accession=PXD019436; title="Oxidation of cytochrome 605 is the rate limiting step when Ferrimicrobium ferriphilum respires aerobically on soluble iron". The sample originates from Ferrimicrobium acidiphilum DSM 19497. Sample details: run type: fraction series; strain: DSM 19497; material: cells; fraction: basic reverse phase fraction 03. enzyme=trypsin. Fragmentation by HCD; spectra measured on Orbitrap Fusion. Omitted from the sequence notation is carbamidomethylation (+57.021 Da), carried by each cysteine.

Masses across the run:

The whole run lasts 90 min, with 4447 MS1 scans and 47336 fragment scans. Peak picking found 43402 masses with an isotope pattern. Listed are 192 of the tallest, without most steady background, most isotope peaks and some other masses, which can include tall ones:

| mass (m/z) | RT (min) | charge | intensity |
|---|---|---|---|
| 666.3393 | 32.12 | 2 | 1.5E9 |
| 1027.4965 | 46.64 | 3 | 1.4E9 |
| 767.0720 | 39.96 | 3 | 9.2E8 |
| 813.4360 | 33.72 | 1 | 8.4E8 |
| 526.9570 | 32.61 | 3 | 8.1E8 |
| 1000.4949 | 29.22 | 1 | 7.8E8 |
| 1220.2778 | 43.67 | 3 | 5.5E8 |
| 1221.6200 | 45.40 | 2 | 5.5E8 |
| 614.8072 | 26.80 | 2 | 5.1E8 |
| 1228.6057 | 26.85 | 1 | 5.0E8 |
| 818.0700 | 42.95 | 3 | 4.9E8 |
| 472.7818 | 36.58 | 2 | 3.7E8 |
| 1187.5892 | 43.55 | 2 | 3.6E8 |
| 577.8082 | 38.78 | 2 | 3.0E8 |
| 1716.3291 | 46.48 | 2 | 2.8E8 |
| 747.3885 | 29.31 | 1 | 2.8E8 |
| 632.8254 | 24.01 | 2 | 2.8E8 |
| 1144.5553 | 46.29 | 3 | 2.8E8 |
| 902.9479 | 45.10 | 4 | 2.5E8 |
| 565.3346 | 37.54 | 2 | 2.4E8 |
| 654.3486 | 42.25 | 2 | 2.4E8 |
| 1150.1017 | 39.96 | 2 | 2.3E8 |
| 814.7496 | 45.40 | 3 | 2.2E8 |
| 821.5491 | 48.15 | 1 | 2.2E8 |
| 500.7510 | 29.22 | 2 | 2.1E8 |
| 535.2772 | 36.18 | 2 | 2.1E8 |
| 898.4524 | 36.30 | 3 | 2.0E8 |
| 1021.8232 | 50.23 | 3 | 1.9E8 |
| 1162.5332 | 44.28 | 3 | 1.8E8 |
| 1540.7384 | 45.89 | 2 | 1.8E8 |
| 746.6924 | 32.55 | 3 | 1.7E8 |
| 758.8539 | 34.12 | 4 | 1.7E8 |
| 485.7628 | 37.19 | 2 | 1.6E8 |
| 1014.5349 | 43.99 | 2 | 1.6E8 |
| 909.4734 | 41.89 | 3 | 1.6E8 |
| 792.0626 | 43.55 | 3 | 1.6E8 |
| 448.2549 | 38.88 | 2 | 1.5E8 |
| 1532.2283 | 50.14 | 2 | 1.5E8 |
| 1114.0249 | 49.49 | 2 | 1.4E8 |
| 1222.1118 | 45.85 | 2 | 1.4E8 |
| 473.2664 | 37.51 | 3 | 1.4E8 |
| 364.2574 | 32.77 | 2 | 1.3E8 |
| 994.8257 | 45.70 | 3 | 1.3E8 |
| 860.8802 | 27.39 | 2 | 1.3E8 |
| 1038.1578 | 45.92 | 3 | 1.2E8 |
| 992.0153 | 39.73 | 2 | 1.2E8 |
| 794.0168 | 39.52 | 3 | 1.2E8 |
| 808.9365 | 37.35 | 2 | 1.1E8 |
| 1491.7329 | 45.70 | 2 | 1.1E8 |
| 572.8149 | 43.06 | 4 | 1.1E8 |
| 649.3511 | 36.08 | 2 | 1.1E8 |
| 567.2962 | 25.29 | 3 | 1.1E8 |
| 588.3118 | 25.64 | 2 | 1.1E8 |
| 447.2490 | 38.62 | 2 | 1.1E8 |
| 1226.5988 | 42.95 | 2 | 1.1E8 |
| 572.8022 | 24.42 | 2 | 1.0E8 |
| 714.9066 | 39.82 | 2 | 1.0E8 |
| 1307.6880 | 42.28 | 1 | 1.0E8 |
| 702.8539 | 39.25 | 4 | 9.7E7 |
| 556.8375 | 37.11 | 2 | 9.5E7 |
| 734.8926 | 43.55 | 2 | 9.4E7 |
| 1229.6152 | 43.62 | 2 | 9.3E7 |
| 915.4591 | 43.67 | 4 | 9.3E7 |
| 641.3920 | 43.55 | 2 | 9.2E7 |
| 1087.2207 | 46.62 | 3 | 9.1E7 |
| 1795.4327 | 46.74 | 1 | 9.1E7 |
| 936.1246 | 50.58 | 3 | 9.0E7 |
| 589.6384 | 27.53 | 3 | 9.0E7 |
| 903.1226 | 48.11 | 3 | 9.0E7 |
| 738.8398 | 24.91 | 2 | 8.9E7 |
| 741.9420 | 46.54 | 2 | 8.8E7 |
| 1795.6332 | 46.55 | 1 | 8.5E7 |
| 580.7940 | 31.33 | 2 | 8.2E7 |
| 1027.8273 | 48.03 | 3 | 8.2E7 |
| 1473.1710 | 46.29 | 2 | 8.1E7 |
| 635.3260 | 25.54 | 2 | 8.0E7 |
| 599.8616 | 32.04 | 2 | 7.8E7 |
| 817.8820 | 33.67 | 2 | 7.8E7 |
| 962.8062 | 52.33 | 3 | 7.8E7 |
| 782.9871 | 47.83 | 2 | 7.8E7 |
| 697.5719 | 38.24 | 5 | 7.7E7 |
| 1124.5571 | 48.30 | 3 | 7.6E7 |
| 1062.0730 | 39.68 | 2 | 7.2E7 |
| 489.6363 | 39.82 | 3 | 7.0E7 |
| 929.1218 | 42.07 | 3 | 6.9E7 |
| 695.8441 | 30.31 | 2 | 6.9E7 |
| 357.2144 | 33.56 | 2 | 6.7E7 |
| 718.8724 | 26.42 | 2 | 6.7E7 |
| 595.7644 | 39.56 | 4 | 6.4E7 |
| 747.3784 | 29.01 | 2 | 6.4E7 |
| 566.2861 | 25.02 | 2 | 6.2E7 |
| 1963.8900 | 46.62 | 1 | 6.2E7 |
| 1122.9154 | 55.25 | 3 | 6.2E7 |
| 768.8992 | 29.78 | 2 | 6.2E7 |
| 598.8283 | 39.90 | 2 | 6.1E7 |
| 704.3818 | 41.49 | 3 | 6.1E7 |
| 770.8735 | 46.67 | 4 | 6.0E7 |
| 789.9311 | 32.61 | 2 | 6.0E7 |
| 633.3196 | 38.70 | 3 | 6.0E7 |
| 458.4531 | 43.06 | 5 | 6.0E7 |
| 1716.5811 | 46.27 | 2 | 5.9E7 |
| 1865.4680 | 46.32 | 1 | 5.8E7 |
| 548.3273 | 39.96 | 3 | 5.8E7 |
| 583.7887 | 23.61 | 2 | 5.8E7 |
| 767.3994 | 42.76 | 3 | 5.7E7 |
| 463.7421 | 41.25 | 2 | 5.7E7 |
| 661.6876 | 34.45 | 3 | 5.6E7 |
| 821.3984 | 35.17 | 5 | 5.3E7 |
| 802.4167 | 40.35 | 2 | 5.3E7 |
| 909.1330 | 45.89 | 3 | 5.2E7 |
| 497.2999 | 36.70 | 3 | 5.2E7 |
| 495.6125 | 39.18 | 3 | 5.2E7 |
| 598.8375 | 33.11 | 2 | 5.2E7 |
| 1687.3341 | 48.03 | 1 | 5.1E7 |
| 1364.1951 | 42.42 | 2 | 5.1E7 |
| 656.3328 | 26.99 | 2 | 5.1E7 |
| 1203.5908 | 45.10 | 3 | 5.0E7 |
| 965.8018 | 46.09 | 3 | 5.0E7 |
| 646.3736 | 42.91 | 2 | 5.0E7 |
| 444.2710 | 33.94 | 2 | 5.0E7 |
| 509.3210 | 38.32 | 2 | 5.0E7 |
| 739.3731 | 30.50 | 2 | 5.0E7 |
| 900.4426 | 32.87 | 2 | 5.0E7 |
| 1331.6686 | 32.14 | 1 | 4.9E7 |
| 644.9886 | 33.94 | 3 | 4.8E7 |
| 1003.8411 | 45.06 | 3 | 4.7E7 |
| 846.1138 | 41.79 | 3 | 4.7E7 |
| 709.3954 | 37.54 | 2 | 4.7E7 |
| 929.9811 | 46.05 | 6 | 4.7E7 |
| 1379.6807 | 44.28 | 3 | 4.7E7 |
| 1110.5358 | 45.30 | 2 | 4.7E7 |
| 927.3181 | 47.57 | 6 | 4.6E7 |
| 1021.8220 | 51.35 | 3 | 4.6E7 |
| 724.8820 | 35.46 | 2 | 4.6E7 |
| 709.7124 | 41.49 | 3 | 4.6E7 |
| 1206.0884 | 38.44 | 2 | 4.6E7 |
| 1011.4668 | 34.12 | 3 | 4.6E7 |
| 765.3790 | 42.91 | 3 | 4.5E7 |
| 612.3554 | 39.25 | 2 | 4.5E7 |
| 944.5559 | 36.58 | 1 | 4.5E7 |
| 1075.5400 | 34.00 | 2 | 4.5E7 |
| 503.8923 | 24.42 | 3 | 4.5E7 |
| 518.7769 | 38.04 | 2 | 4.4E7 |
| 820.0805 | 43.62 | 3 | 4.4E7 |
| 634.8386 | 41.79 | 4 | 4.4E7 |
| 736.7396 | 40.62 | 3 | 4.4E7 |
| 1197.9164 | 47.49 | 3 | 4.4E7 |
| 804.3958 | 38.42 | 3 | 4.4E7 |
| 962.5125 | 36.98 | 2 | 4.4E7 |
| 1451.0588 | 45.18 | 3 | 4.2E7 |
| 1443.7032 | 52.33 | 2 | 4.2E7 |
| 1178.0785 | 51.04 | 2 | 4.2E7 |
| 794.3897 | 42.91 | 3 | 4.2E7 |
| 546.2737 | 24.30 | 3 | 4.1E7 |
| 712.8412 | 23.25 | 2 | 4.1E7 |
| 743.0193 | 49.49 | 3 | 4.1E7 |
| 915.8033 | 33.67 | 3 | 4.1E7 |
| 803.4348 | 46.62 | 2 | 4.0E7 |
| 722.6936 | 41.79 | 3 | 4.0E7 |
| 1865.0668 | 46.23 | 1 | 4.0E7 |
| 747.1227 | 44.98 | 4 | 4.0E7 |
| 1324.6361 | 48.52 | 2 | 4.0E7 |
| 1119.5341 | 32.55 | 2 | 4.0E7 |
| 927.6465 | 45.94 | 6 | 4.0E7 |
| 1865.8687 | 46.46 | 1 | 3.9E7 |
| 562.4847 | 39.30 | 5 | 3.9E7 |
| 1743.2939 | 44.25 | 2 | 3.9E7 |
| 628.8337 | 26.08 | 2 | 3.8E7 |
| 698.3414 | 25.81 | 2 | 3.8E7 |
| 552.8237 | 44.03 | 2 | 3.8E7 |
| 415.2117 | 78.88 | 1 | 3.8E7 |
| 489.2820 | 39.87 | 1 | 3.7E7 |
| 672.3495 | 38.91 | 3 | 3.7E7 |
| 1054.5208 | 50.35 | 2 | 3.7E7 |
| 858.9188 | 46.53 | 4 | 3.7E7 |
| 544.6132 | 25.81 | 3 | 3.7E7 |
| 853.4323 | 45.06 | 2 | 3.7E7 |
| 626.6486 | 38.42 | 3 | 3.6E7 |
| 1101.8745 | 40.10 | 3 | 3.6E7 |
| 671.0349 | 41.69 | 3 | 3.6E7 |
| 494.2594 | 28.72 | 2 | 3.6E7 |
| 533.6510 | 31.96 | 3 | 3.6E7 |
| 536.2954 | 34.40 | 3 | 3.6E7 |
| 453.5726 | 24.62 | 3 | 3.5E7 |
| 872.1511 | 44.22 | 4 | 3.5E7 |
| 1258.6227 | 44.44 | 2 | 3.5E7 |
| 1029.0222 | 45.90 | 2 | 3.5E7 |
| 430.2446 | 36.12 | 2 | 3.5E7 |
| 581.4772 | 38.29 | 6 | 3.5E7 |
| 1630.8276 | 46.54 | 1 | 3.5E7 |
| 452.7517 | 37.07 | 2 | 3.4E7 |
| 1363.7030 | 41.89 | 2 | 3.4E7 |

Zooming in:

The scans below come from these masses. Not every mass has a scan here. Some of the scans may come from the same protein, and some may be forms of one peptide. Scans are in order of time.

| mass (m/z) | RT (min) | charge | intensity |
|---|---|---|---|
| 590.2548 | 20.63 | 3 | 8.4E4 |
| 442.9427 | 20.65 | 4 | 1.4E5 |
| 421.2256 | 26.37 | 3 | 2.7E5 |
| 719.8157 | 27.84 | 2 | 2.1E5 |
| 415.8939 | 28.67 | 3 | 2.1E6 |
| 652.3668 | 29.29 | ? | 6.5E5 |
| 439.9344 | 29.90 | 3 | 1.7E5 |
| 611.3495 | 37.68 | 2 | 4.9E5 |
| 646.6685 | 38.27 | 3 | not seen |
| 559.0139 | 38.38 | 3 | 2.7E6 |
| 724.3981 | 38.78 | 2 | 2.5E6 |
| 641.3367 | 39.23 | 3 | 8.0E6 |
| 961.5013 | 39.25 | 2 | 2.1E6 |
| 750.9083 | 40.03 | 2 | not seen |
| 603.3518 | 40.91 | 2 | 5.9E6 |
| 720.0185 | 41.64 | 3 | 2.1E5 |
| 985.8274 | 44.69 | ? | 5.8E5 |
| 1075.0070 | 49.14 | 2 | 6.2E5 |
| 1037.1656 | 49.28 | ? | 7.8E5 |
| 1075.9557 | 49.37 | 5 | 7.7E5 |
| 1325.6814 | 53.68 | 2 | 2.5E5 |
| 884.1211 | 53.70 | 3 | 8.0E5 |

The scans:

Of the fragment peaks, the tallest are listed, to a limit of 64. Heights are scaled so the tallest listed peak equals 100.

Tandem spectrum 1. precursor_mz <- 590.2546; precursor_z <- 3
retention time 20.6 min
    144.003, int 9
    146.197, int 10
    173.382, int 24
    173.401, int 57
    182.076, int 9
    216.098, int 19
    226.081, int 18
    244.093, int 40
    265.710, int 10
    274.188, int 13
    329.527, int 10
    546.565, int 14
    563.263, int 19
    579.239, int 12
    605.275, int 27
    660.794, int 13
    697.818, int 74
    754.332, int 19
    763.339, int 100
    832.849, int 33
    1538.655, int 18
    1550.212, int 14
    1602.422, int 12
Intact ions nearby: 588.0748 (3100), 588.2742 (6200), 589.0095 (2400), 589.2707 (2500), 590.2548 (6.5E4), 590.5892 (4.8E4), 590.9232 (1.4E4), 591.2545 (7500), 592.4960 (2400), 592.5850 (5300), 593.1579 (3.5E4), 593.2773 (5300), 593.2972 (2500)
Top candidate: NEMGQGHSDHLCEVR, 90%
Fragment ions:
  216.098 a2
  226.081 b2-H2O
  244.093 b2
  274.188 y2
  563.263 y4
  605.275 y10^2
  660.794 y11-NH3^2
  697.818 y12^2
  754.332 y13-H2O^2
  763.339 y13^2

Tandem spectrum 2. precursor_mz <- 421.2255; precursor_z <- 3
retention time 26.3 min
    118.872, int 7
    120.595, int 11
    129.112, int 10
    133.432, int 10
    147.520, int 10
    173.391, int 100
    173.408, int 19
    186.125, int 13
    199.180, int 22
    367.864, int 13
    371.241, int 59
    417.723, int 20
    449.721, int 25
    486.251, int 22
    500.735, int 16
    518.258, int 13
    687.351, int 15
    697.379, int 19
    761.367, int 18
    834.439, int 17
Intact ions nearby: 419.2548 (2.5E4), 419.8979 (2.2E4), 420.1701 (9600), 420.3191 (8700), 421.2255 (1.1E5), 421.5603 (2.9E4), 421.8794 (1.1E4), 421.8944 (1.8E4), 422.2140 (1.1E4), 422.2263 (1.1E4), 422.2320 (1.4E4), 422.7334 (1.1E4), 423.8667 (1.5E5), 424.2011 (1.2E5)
Top candidate: LLHHGWM(+15.99)PVR, 90%
Fragment ions:
  129.112 imm(R)
  186.125 y3^2
  199.180 a2
  371.241 y3
  417.723 y7-CH4SO^2
  449.721 y7^2
  486.251 y8-CH4SO^2
  518.258 y8^2
  697.379 y6-CH4SO
  761.367 y6
  834.439 y7-CH4SO

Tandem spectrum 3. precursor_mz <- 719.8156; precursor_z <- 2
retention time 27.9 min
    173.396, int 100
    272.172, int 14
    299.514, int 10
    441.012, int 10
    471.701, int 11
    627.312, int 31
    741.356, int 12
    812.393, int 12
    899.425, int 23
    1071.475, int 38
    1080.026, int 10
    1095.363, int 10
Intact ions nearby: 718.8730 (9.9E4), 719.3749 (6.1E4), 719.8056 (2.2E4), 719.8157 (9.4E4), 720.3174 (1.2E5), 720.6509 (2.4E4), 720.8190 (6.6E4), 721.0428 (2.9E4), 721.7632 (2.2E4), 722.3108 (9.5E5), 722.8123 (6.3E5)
Top candidate: GYFGDSANPEQ(+0.98)PR, 95%
Fragment ions:
  272.172 y2
  627.312 y5
  741.356 y6
  812.393 y7
  899.425 y8
  1071.475 y10

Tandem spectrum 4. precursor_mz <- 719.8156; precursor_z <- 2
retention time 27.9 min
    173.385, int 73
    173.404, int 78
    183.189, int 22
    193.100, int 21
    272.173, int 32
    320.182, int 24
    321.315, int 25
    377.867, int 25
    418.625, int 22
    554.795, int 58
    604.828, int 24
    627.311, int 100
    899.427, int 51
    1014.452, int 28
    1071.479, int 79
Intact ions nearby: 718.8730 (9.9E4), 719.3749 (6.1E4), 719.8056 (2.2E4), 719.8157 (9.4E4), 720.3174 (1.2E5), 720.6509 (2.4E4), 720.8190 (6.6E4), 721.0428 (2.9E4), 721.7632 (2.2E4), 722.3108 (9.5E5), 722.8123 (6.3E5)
The same precursor as scan 3 and at about the same time. The peaks in common include scan 3's y2, y5, y8 and y10.
Top candidate: GYFGDSANPEQ(+0.98)PR, 85%; alternatively something else, 15%
Fragment ions:
  193.100 a2
  272.173 y2
  627.311 y5
  899.427 y8
  1014.452 y9
  1071.479 y10

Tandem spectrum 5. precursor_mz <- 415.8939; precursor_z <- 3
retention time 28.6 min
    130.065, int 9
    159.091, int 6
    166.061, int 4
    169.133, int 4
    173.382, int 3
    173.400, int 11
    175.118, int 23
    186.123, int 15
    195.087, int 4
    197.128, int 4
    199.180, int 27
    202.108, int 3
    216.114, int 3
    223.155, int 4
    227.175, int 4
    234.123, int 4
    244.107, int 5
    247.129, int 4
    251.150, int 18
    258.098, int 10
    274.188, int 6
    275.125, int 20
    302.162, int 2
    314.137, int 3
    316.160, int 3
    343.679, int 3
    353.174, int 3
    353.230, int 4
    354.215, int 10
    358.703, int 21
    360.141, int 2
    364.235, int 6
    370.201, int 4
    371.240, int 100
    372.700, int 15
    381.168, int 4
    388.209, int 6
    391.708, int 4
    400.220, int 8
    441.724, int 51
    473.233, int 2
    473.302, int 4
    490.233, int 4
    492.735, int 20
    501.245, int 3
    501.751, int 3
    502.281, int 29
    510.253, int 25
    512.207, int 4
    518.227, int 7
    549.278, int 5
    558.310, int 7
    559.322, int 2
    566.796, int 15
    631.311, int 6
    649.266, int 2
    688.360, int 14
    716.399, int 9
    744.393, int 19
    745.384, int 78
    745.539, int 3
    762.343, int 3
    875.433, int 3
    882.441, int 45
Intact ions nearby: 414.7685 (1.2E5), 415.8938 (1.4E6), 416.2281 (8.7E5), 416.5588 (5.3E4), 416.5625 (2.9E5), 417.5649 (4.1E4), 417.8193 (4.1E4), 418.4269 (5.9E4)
Relative to scan 2, this peptide measures about 15.99 Da lighter. Recurring here: that scan's y3 and y3^2. Shifted by that mass, divided by the ion's charge: scan 2's y6 to 745.384, y7^2 to 441.724, y8^2 to 510.253.
Top candidate: LLHHGWMPVR, 99%
Fragment ions:
  159.091 imm(W)
  169.133 int(PV-CO)
  175.118 y1
  186.123 y3^2
  195.087 int(HG)
  197.128 int(PV)
  199.180 a2
  216.114 int(GW-CO)
  227.175 b2
  244.107 int(GW)
  247.129 int(HH-CO)
  251.150 b4^2
  274.188 y2
  275.125 int(HH)
  353.230 y3-H2O
  354.215 y3-NH3
  364.235 b3
  371.240 y3
  372.700 b6^2
  381.168 int(HGW)
  388.209 int(LHH)
  441.724 y7^2
  502.281 y4
  510.253 y8^2
  512.207 int(HGWM)
  518.227 int(HHGW)
  558.310 b5
  566.796 y9^2
  688.360 y5
  716.399 a6
  744.393 b6
  745.384 y6
  875.433 b7
  882.441 y7

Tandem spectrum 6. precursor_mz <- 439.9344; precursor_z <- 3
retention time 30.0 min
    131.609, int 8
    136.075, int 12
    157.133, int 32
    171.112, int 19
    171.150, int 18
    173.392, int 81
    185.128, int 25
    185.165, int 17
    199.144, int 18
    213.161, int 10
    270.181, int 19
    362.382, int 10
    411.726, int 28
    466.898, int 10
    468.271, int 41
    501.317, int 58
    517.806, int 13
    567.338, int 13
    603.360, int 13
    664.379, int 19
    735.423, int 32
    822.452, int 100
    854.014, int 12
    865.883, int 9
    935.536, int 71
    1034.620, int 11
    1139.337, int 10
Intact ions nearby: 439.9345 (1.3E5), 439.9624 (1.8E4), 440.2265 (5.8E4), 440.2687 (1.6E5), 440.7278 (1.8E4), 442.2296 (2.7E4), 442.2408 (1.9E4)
Top candidate: IAVVLSAYPTKR, 99%
Fragment ions:
  136.075 imm(Y)
  157.133 a2
  171.112 int(AV)
  171.150 int(VV-CO)
  185.128 b2
  185.165 int(VL-CO)
  199.144 int(VV)
  213.161 int(VL)
  270.181 int(AVV)
  411.726 y7^2
  468.271 y8^2
  501.317 y4
  517.806 y9^2
  567.338 y10^2
  664.379 y5
  735.423 y6
  822.452 y7
  935.536 y8

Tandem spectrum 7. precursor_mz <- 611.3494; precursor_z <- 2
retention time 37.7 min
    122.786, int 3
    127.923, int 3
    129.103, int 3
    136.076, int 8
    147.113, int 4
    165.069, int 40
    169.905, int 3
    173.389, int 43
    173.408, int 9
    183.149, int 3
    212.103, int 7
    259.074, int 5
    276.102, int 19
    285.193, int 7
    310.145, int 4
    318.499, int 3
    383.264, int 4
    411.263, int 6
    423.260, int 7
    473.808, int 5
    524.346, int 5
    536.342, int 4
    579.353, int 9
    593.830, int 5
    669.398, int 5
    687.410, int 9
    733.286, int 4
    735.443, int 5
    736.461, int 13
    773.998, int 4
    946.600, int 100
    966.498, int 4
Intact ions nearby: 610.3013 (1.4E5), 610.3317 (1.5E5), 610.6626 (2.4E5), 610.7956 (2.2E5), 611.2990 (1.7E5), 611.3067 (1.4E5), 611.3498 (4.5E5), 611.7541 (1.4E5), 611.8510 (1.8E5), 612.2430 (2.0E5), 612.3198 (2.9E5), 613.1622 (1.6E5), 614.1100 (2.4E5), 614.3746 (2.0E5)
Top candidate: M(+15.99)QPLSIIYLK, 99%
Fragment ions:
  129.103 y1-H2O
  136.076 imm(Y)
  147.113 y1
  212.103 b2-CH4SO
  259.074 b2-NH3
  276.102 b2
  411.263 int(PLSI)
  423.260 y3
  473.808 y8^2
  524.346 int(PLSII)
  536.342 y4
  579.353 precursor-CH4SO^2
  687.410 int(PLSIIY)
  735.443 b7-CH4SO
  736.461 y6
  946.600 y8

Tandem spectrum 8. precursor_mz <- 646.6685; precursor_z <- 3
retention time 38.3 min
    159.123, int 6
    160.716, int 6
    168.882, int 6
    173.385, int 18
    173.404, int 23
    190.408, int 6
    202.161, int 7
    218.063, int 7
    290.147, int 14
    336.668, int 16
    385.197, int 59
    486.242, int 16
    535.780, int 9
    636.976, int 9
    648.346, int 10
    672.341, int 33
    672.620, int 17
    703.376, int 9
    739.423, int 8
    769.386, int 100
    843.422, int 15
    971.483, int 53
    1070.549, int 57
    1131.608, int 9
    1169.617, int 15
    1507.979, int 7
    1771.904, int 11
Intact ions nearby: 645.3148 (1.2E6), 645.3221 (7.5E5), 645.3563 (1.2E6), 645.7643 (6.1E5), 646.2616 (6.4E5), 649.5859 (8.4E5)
Top candidate: M(+15.99)LQHGFLAGVVPPGLDDR, 90%
Fragment ions:
  290.147 y2
  336.668 y6^2
  385.197 y7^2
  486.242 b9^2
  535.780 b10^2
  769.386 y7
  843.422 b7
  971.483 b9
  1070.549 b10
  1169.617 b11

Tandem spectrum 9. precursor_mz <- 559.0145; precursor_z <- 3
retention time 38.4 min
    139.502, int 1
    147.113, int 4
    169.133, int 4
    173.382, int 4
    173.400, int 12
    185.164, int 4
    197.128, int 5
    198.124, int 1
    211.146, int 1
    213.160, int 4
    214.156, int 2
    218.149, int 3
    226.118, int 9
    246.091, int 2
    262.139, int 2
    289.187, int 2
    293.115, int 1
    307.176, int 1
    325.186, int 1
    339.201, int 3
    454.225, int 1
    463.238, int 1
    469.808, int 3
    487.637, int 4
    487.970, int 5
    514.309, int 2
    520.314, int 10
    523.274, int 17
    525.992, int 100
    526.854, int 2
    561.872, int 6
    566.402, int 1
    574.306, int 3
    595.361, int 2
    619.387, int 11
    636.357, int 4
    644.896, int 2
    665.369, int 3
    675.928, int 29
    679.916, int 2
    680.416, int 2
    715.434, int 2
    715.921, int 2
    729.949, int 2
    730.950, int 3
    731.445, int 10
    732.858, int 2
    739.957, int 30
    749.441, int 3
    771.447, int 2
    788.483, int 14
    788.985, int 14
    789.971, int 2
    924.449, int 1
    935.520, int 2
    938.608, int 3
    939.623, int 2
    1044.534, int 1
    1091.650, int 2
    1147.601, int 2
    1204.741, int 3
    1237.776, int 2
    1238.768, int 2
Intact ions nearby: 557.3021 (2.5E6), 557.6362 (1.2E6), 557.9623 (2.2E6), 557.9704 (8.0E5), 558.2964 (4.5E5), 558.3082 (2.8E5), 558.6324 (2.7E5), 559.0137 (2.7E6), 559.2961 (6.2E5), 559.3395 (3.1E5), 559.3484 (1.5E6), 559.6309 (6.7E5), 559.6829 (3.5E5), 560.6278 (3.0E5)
Top candidate: VPQLDAIALRPLVAAK, 99%
Fragment ions:
  147.113 y1
  169.133 a2
  197.128 b2
  218.149 y2
  289.187 y3
  307.176 b3-H2O
  325.186 b3
  339.201 int(PQL)
  469.808 y9^2
  525.992 y15^3
  561.872 y11^2
  619.387 y12^2
  675.928 y13^2
  730.950 y14-H2O^2
  731.445 y14-NH3^2
  739.957 y14^2
  788.483 y15^2
  788.985 y15^2 13C
  938.608 y9
  1237.776 y12

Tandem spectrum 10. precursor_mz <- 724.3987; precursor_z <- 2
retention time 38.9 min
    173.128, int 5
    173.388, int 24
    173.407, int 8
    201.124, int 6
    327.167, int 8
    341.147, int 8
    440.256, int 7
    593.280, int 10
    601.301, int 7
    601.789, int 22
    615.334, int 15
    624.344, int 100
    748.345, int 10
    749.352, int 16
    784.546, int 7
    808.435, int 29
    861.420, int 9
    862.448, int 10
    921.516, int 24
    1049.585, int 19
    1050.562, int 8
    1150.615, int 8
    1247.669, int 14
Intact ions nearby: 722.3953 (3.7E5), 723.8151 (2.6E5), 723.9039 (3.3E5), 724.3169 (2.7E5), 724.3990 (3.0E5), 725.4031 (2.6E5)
Top candidate: SLPTQISFLTGQR, 90%
Fragment ions:
  173.128 a2
  201.124 b2
  327.167 int(PTQ)
  615.334 y11-H2O^2
  624.344 y11^2
  808.435 y7
  921.516 y8
  1049.585 y9
  1150.615 y10
  1247.669 y11

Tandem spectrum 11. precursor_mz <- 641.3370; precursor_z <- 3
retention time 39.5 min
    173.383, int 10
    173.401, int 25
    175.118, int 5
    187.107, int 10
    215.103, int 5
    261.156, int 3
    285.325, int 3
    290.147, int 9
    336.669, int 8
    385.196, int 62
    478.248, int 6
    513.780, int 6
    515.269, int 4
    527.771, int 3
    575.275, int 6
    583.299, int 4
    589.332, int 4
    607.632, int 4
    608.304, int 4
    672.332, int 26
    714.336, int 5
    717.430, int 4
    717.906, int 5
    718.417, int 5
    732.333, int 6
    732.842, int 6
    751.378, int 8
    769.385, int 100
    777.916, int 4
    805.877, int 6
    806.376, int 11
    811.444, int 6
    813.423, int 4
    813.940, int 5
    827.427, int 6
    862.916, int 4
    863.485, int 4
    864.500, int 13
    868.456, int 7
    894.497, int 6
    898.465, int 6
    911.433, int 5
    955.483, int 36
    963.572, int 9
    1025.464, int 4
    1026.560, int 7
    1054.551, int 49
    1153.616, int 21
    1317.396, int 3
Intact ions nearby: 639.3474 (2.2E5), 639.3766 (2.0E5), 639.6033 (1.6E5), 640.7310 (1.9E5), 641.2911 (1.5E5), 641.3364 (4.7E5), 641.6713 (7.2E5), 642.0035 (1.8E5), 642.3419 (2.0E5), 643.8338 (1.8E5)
Relative to scan 8, the neutral mass is about 15.99 Da lighter. Recurring here: scan 8's y2, y6^2, y7 and y7^2. Shifted by that mass, divided by the ion's charge: that scan's b7 to 827.427, b9 to 955.483, b9^2 to 478.248, b10 to 1054.551, b10^2 to 527.771.
Top candidate: MLQHGFLAGVVPPGLDDR, 99%
Fragment ions:
  175.118 y1
  290.147 y2
  336.669 y6^2
  385.196 y7^2
  478.248 b9^2
  527.771 b10^2
  575.275 y5
  672.332 y6
  714.336 b6
  751.378 y7-H2O
  769.385 y7
  827.427 b7
  868.456 y8
  898.465 b8
  955.483 b9
  1026.560 a10
  1054.551 b10
  1153.616 b11

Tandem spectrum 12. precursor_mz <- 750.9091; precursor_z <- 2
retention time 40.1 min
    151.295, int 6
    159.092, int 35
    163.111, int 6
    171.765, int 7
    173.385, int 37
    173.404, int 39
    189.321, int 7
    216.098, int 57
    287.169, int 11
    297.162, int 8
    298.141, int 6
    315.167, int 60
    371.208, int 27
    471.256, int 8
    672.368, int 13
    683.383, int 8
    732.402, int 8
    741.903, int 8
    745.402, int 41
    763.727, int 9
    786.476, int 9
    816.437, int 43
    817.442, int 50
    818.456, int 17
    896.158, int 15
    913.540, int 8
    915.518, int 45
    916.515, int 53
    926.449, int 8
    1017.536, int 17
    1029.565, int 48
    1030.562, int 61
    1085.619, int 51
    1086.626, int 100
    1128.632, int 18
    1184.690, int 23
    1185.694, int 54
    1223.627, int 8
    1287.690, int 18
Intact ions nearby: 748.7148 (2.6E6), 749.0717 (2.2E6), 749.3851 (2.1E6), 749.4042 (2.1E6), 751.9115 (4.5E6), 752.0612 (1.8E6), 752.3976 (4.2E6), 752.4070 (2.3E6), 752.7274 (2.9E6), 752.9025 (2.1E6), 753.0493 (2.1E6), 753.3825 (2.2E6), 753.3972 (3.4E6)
Top candidate: ALWVNVAPATGFPR isolated at M+2, 75%; alternatively something else, 25%
Fragment ions:
  159.092 imm(W)
  371.208 b3
  683.383 b6
  745.402 y7
  816.437 y8
  817.442 y8 13C
  915.518 y9
  916.515 y9 13C
  1029.565 y10
  1030.562 y10 13C
  1128.632 y11

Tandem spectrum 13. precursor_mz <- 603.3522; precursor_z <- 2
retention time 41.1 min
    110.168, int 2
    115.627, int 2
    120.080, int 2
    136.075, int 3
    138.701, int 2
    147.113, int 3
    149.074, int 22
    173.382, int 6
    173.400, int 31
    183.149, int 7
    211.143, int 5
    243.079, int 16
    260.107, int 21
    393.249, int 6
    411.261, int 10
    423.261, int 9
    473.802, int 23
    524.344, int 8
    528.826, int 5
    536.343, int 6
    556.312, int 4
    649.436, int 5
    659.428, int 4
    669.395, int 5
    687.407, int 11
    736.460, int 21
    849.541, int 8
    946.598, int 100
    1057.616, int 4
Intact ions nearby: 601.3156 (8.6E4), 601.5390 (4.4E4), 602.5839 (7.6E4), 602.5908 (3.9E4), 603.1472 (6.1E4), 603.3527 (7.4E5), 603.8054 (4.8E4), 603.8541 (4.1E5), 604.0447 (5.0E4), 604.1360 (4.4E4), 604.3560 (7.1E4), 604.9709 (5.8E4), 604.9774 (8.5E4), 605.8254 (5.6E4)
Against scan 7, this peptide measures about 15.99 Da lighter. The peaks in common include scan 7's y1, y3, y4, y6, y8 and y8^2. Moved by the same mass: scan 7's b2 to 260.107.
Top candidate: MQPLSIIYLK, 99%
Fragment ions:
  136.075 imm(Y)
  147.113 y1
  183.149 int(PL-CO)
  211.143 int(PL)
  243.079 b2-NH3
  260.107 b2
  411.261 int(PLSI)
  423.261 y3
  473.802 y8^2
  524.344 int(PLSII)
  528.826 y9-H2O^2
  536.343 y4
  649.436 y5
  687.407 int(PLSIIY)
  736.460 y6
  849.541 y7
  946.598 y8

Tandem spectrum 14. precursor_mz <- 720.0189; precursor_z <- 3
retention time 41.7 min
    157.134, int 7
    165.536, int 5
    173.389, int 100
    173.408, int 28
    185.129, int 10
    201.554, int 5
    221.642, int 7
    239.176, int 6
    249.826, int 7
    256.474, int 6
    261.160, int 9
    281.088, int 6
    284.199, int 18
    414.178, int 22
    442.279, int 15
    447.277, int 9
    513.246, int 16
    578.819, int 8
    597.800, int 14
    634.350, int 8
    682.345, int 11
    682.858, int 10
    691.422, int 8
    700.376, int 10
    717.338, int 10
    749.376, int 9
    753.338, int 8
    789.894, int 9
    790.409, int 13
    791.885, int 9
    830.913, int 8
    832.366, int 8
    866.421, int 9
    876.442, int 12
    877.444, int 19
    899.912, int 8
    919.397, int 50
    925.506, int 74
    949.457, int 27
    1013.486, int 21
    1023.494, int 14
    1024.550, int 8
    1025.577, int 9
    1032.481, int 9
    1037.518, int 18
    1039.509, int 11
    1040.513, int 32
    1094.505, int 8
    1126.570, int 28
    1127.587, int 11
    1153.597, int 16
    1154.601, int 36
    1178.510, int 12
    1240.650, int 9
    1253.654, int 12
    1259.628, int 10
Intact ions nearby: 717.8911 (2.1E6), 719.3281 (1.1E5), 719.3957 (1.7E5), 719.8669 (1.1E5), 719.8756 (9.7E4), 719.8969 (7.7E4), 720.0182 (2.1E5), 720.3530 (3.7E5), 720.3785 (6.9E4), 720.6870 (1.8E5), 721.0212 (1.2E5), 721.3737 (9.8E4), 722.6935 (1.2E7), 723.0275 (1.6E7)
Top candidate: IFVSEHWNLLSDCDPLGR, 99%
Fragment ions:
  221.642 y4^2
  261.160 b2
  442.279 y4
  717.338 y6
  791.885 y13^2
  832.366 y7
  899.912 y15^2
  919.397 y8
  949.457 y16^2
  1013.486 b8
  1032.481 y9
  1126.570 b9

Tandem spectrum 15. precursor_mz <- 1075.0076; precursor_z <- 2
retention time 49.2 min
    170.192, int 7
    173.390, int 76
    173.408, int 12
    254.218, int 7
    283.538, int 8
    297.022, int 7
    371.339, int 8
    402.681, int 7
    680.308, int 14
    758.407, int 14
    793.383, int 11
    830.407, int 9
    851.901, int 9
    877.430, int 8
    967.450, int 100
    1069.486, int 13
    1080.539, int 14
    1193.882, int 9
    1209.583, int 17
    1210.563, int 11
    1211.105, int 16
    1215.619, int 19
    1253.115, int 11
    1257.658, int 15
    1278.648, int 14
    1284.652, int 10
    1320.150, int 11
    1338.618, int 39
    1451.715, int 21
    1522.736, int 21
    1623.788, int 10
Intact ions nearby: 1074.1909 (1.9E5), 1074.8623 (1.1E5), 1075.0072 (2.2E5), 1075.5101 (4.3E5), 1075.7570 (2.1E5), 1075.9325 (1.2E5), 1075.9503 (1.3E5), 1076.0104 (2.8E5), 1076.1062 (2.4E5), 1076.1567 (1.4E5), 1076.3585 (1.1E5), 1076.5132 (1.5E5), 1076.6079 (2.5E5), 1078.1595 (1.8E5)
Top candidate: TGYGFTALEEIPSFGCLMR, 90%
Fragment ions:
  680.308 b7-H2O
  793.383 b8-H2O
  877.430 y15-NH3^2
  967.450 y8
  1069.486 b10
  1080.539 y9
  1209.583 y10
  1338.618 y11
  1451.715 y12
  1522.736 y13
  1623.788 y14

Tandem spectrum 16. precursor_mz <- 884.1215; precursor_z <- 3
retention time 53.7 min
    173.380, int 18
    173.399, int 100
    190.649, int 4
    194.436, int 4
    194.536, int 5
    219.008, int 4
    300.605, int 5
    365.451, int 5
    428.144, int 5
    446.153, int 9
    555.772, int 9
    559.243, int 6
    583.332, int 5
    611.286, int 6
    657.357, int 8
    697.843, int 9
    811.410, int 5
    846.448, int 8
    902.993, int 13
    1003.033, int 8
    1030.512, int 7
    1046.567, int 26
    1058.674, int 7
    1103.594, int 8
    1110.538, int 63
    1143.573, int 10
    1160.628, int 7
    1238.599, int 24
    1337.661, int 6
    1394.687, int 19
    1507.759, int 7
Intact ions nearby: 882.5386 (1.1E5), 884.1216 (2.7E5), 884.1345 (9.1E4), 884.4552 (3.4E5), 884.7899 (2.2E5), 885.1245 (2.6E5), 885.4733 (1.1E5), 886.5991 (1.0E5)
Top candidate: TGGDDISTVLALLGVQPEWDAISHR, 99%
Fragment ions:
  428.144 b5-H2O
  446.153 b5
  555.772 y9^2
  559.243 b6
  583.332 y5
  611.286 y10-NH3^2
  697.843 y12^2
  846.448 y15^2
  902.993 y16^2
  1030.512 b11
  1046.567 y19^2
  1110.538 y9
  1160.628 y21^2
  1238.599 y10
  1337.661 y11
  1394.687 y12
  1507.759 y13

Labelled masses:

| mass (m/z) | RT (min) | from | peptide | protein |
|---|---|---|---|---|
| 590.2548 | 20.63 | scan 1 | NEMGQGHSDHLCEVR | Uncharacterized protein (A0A0D8FT40) |
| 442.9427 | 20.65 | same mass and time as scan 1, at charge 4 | NEMGQGHSDHLCEVR | Uncharacterized protein (A0A0D8FT40) |
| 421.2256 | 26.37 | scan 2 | LLHHGWM(+15.99)PVR | Uncharacterized protein (A0A0D8FT40) |
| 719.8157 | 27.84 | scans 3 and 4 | GYFGDSANPEQ(+0.98)PR | cobN |
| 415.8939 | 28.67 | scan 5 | LLHHGWMPVR | Uncharacterized protein (A0A0D8FT40) |
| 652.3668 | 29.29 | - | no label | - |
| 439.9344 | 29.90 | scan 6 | IAVVLSAYPTKR | cobN |
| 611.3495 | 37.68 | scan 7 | M(+15.99)QPLSIIYLK | Uncharacterized protein (A0A0D8FT40) |
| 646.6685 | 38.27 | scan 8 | M(+15.99)LQHGFLAGVVPPGLDDR | gcvPA |
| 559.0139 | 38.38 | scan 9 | VPQLDAIALRPLVAAK | cobN |
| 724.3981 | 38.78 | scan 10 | SLPTQISFLTGQR | cobN |
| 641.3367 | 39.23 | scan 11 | MLQHGFLAGVVPPGLDDR | gcvPA |
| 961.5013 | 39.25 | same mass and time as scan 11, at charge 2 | MLQHGFLAGVVPPGLDDR | gcvPA |
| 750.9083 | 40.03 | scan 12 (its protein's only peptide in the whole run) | ALWVNVAPATGFPR isolated at M+2 (uncertain) | Acyl-ACP thioesterase (A0A0D8FYX6), if the peptide is right (rests on one peptide) |
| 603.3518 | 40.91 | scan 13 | MQPLSIIYLK | Uncharacterized protein (A0A0D8FT40) |
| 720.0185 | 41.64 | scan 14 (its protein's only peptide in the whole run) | IFVSEHWNLLSDCDPLGR | Acyl-ACP thioesterase (A0A0D8FYX6) (rests on one peptide) |
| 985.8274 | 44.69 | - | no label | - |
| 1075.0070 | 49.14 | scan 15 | TGYGFTALEEIPSFGCLMR | cobN |
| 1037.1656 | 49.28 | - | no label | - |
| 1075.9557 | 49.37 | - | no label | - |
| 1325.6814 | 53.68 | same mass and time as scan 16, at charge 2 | TGGDDISTVLALLGVQPEWDAISHR | cobN |
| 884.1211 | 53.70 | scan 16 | TGGDDISTVLALLGVQPEWDAISHR | cobN |

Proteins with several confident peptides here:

- Scans 1, 2, 5, 7 and 13: 3 peptides of Uncharacterized protein (FEAC_28590, A0A0D8FT40). These scans cover residues 177-186, 257-271 and 287-296 of its 302 residues.
- Scans 3, 4, 6, 9, 10, 15 and 16: 6 peptides of Aerobic cobaltochelatase subunit CobN (cobN, A0A0D8FQX3). These scans cover residues 132-150, 339-350, 678-693, 808-820, 853-877 and 1043-1055 of its 1180 residues.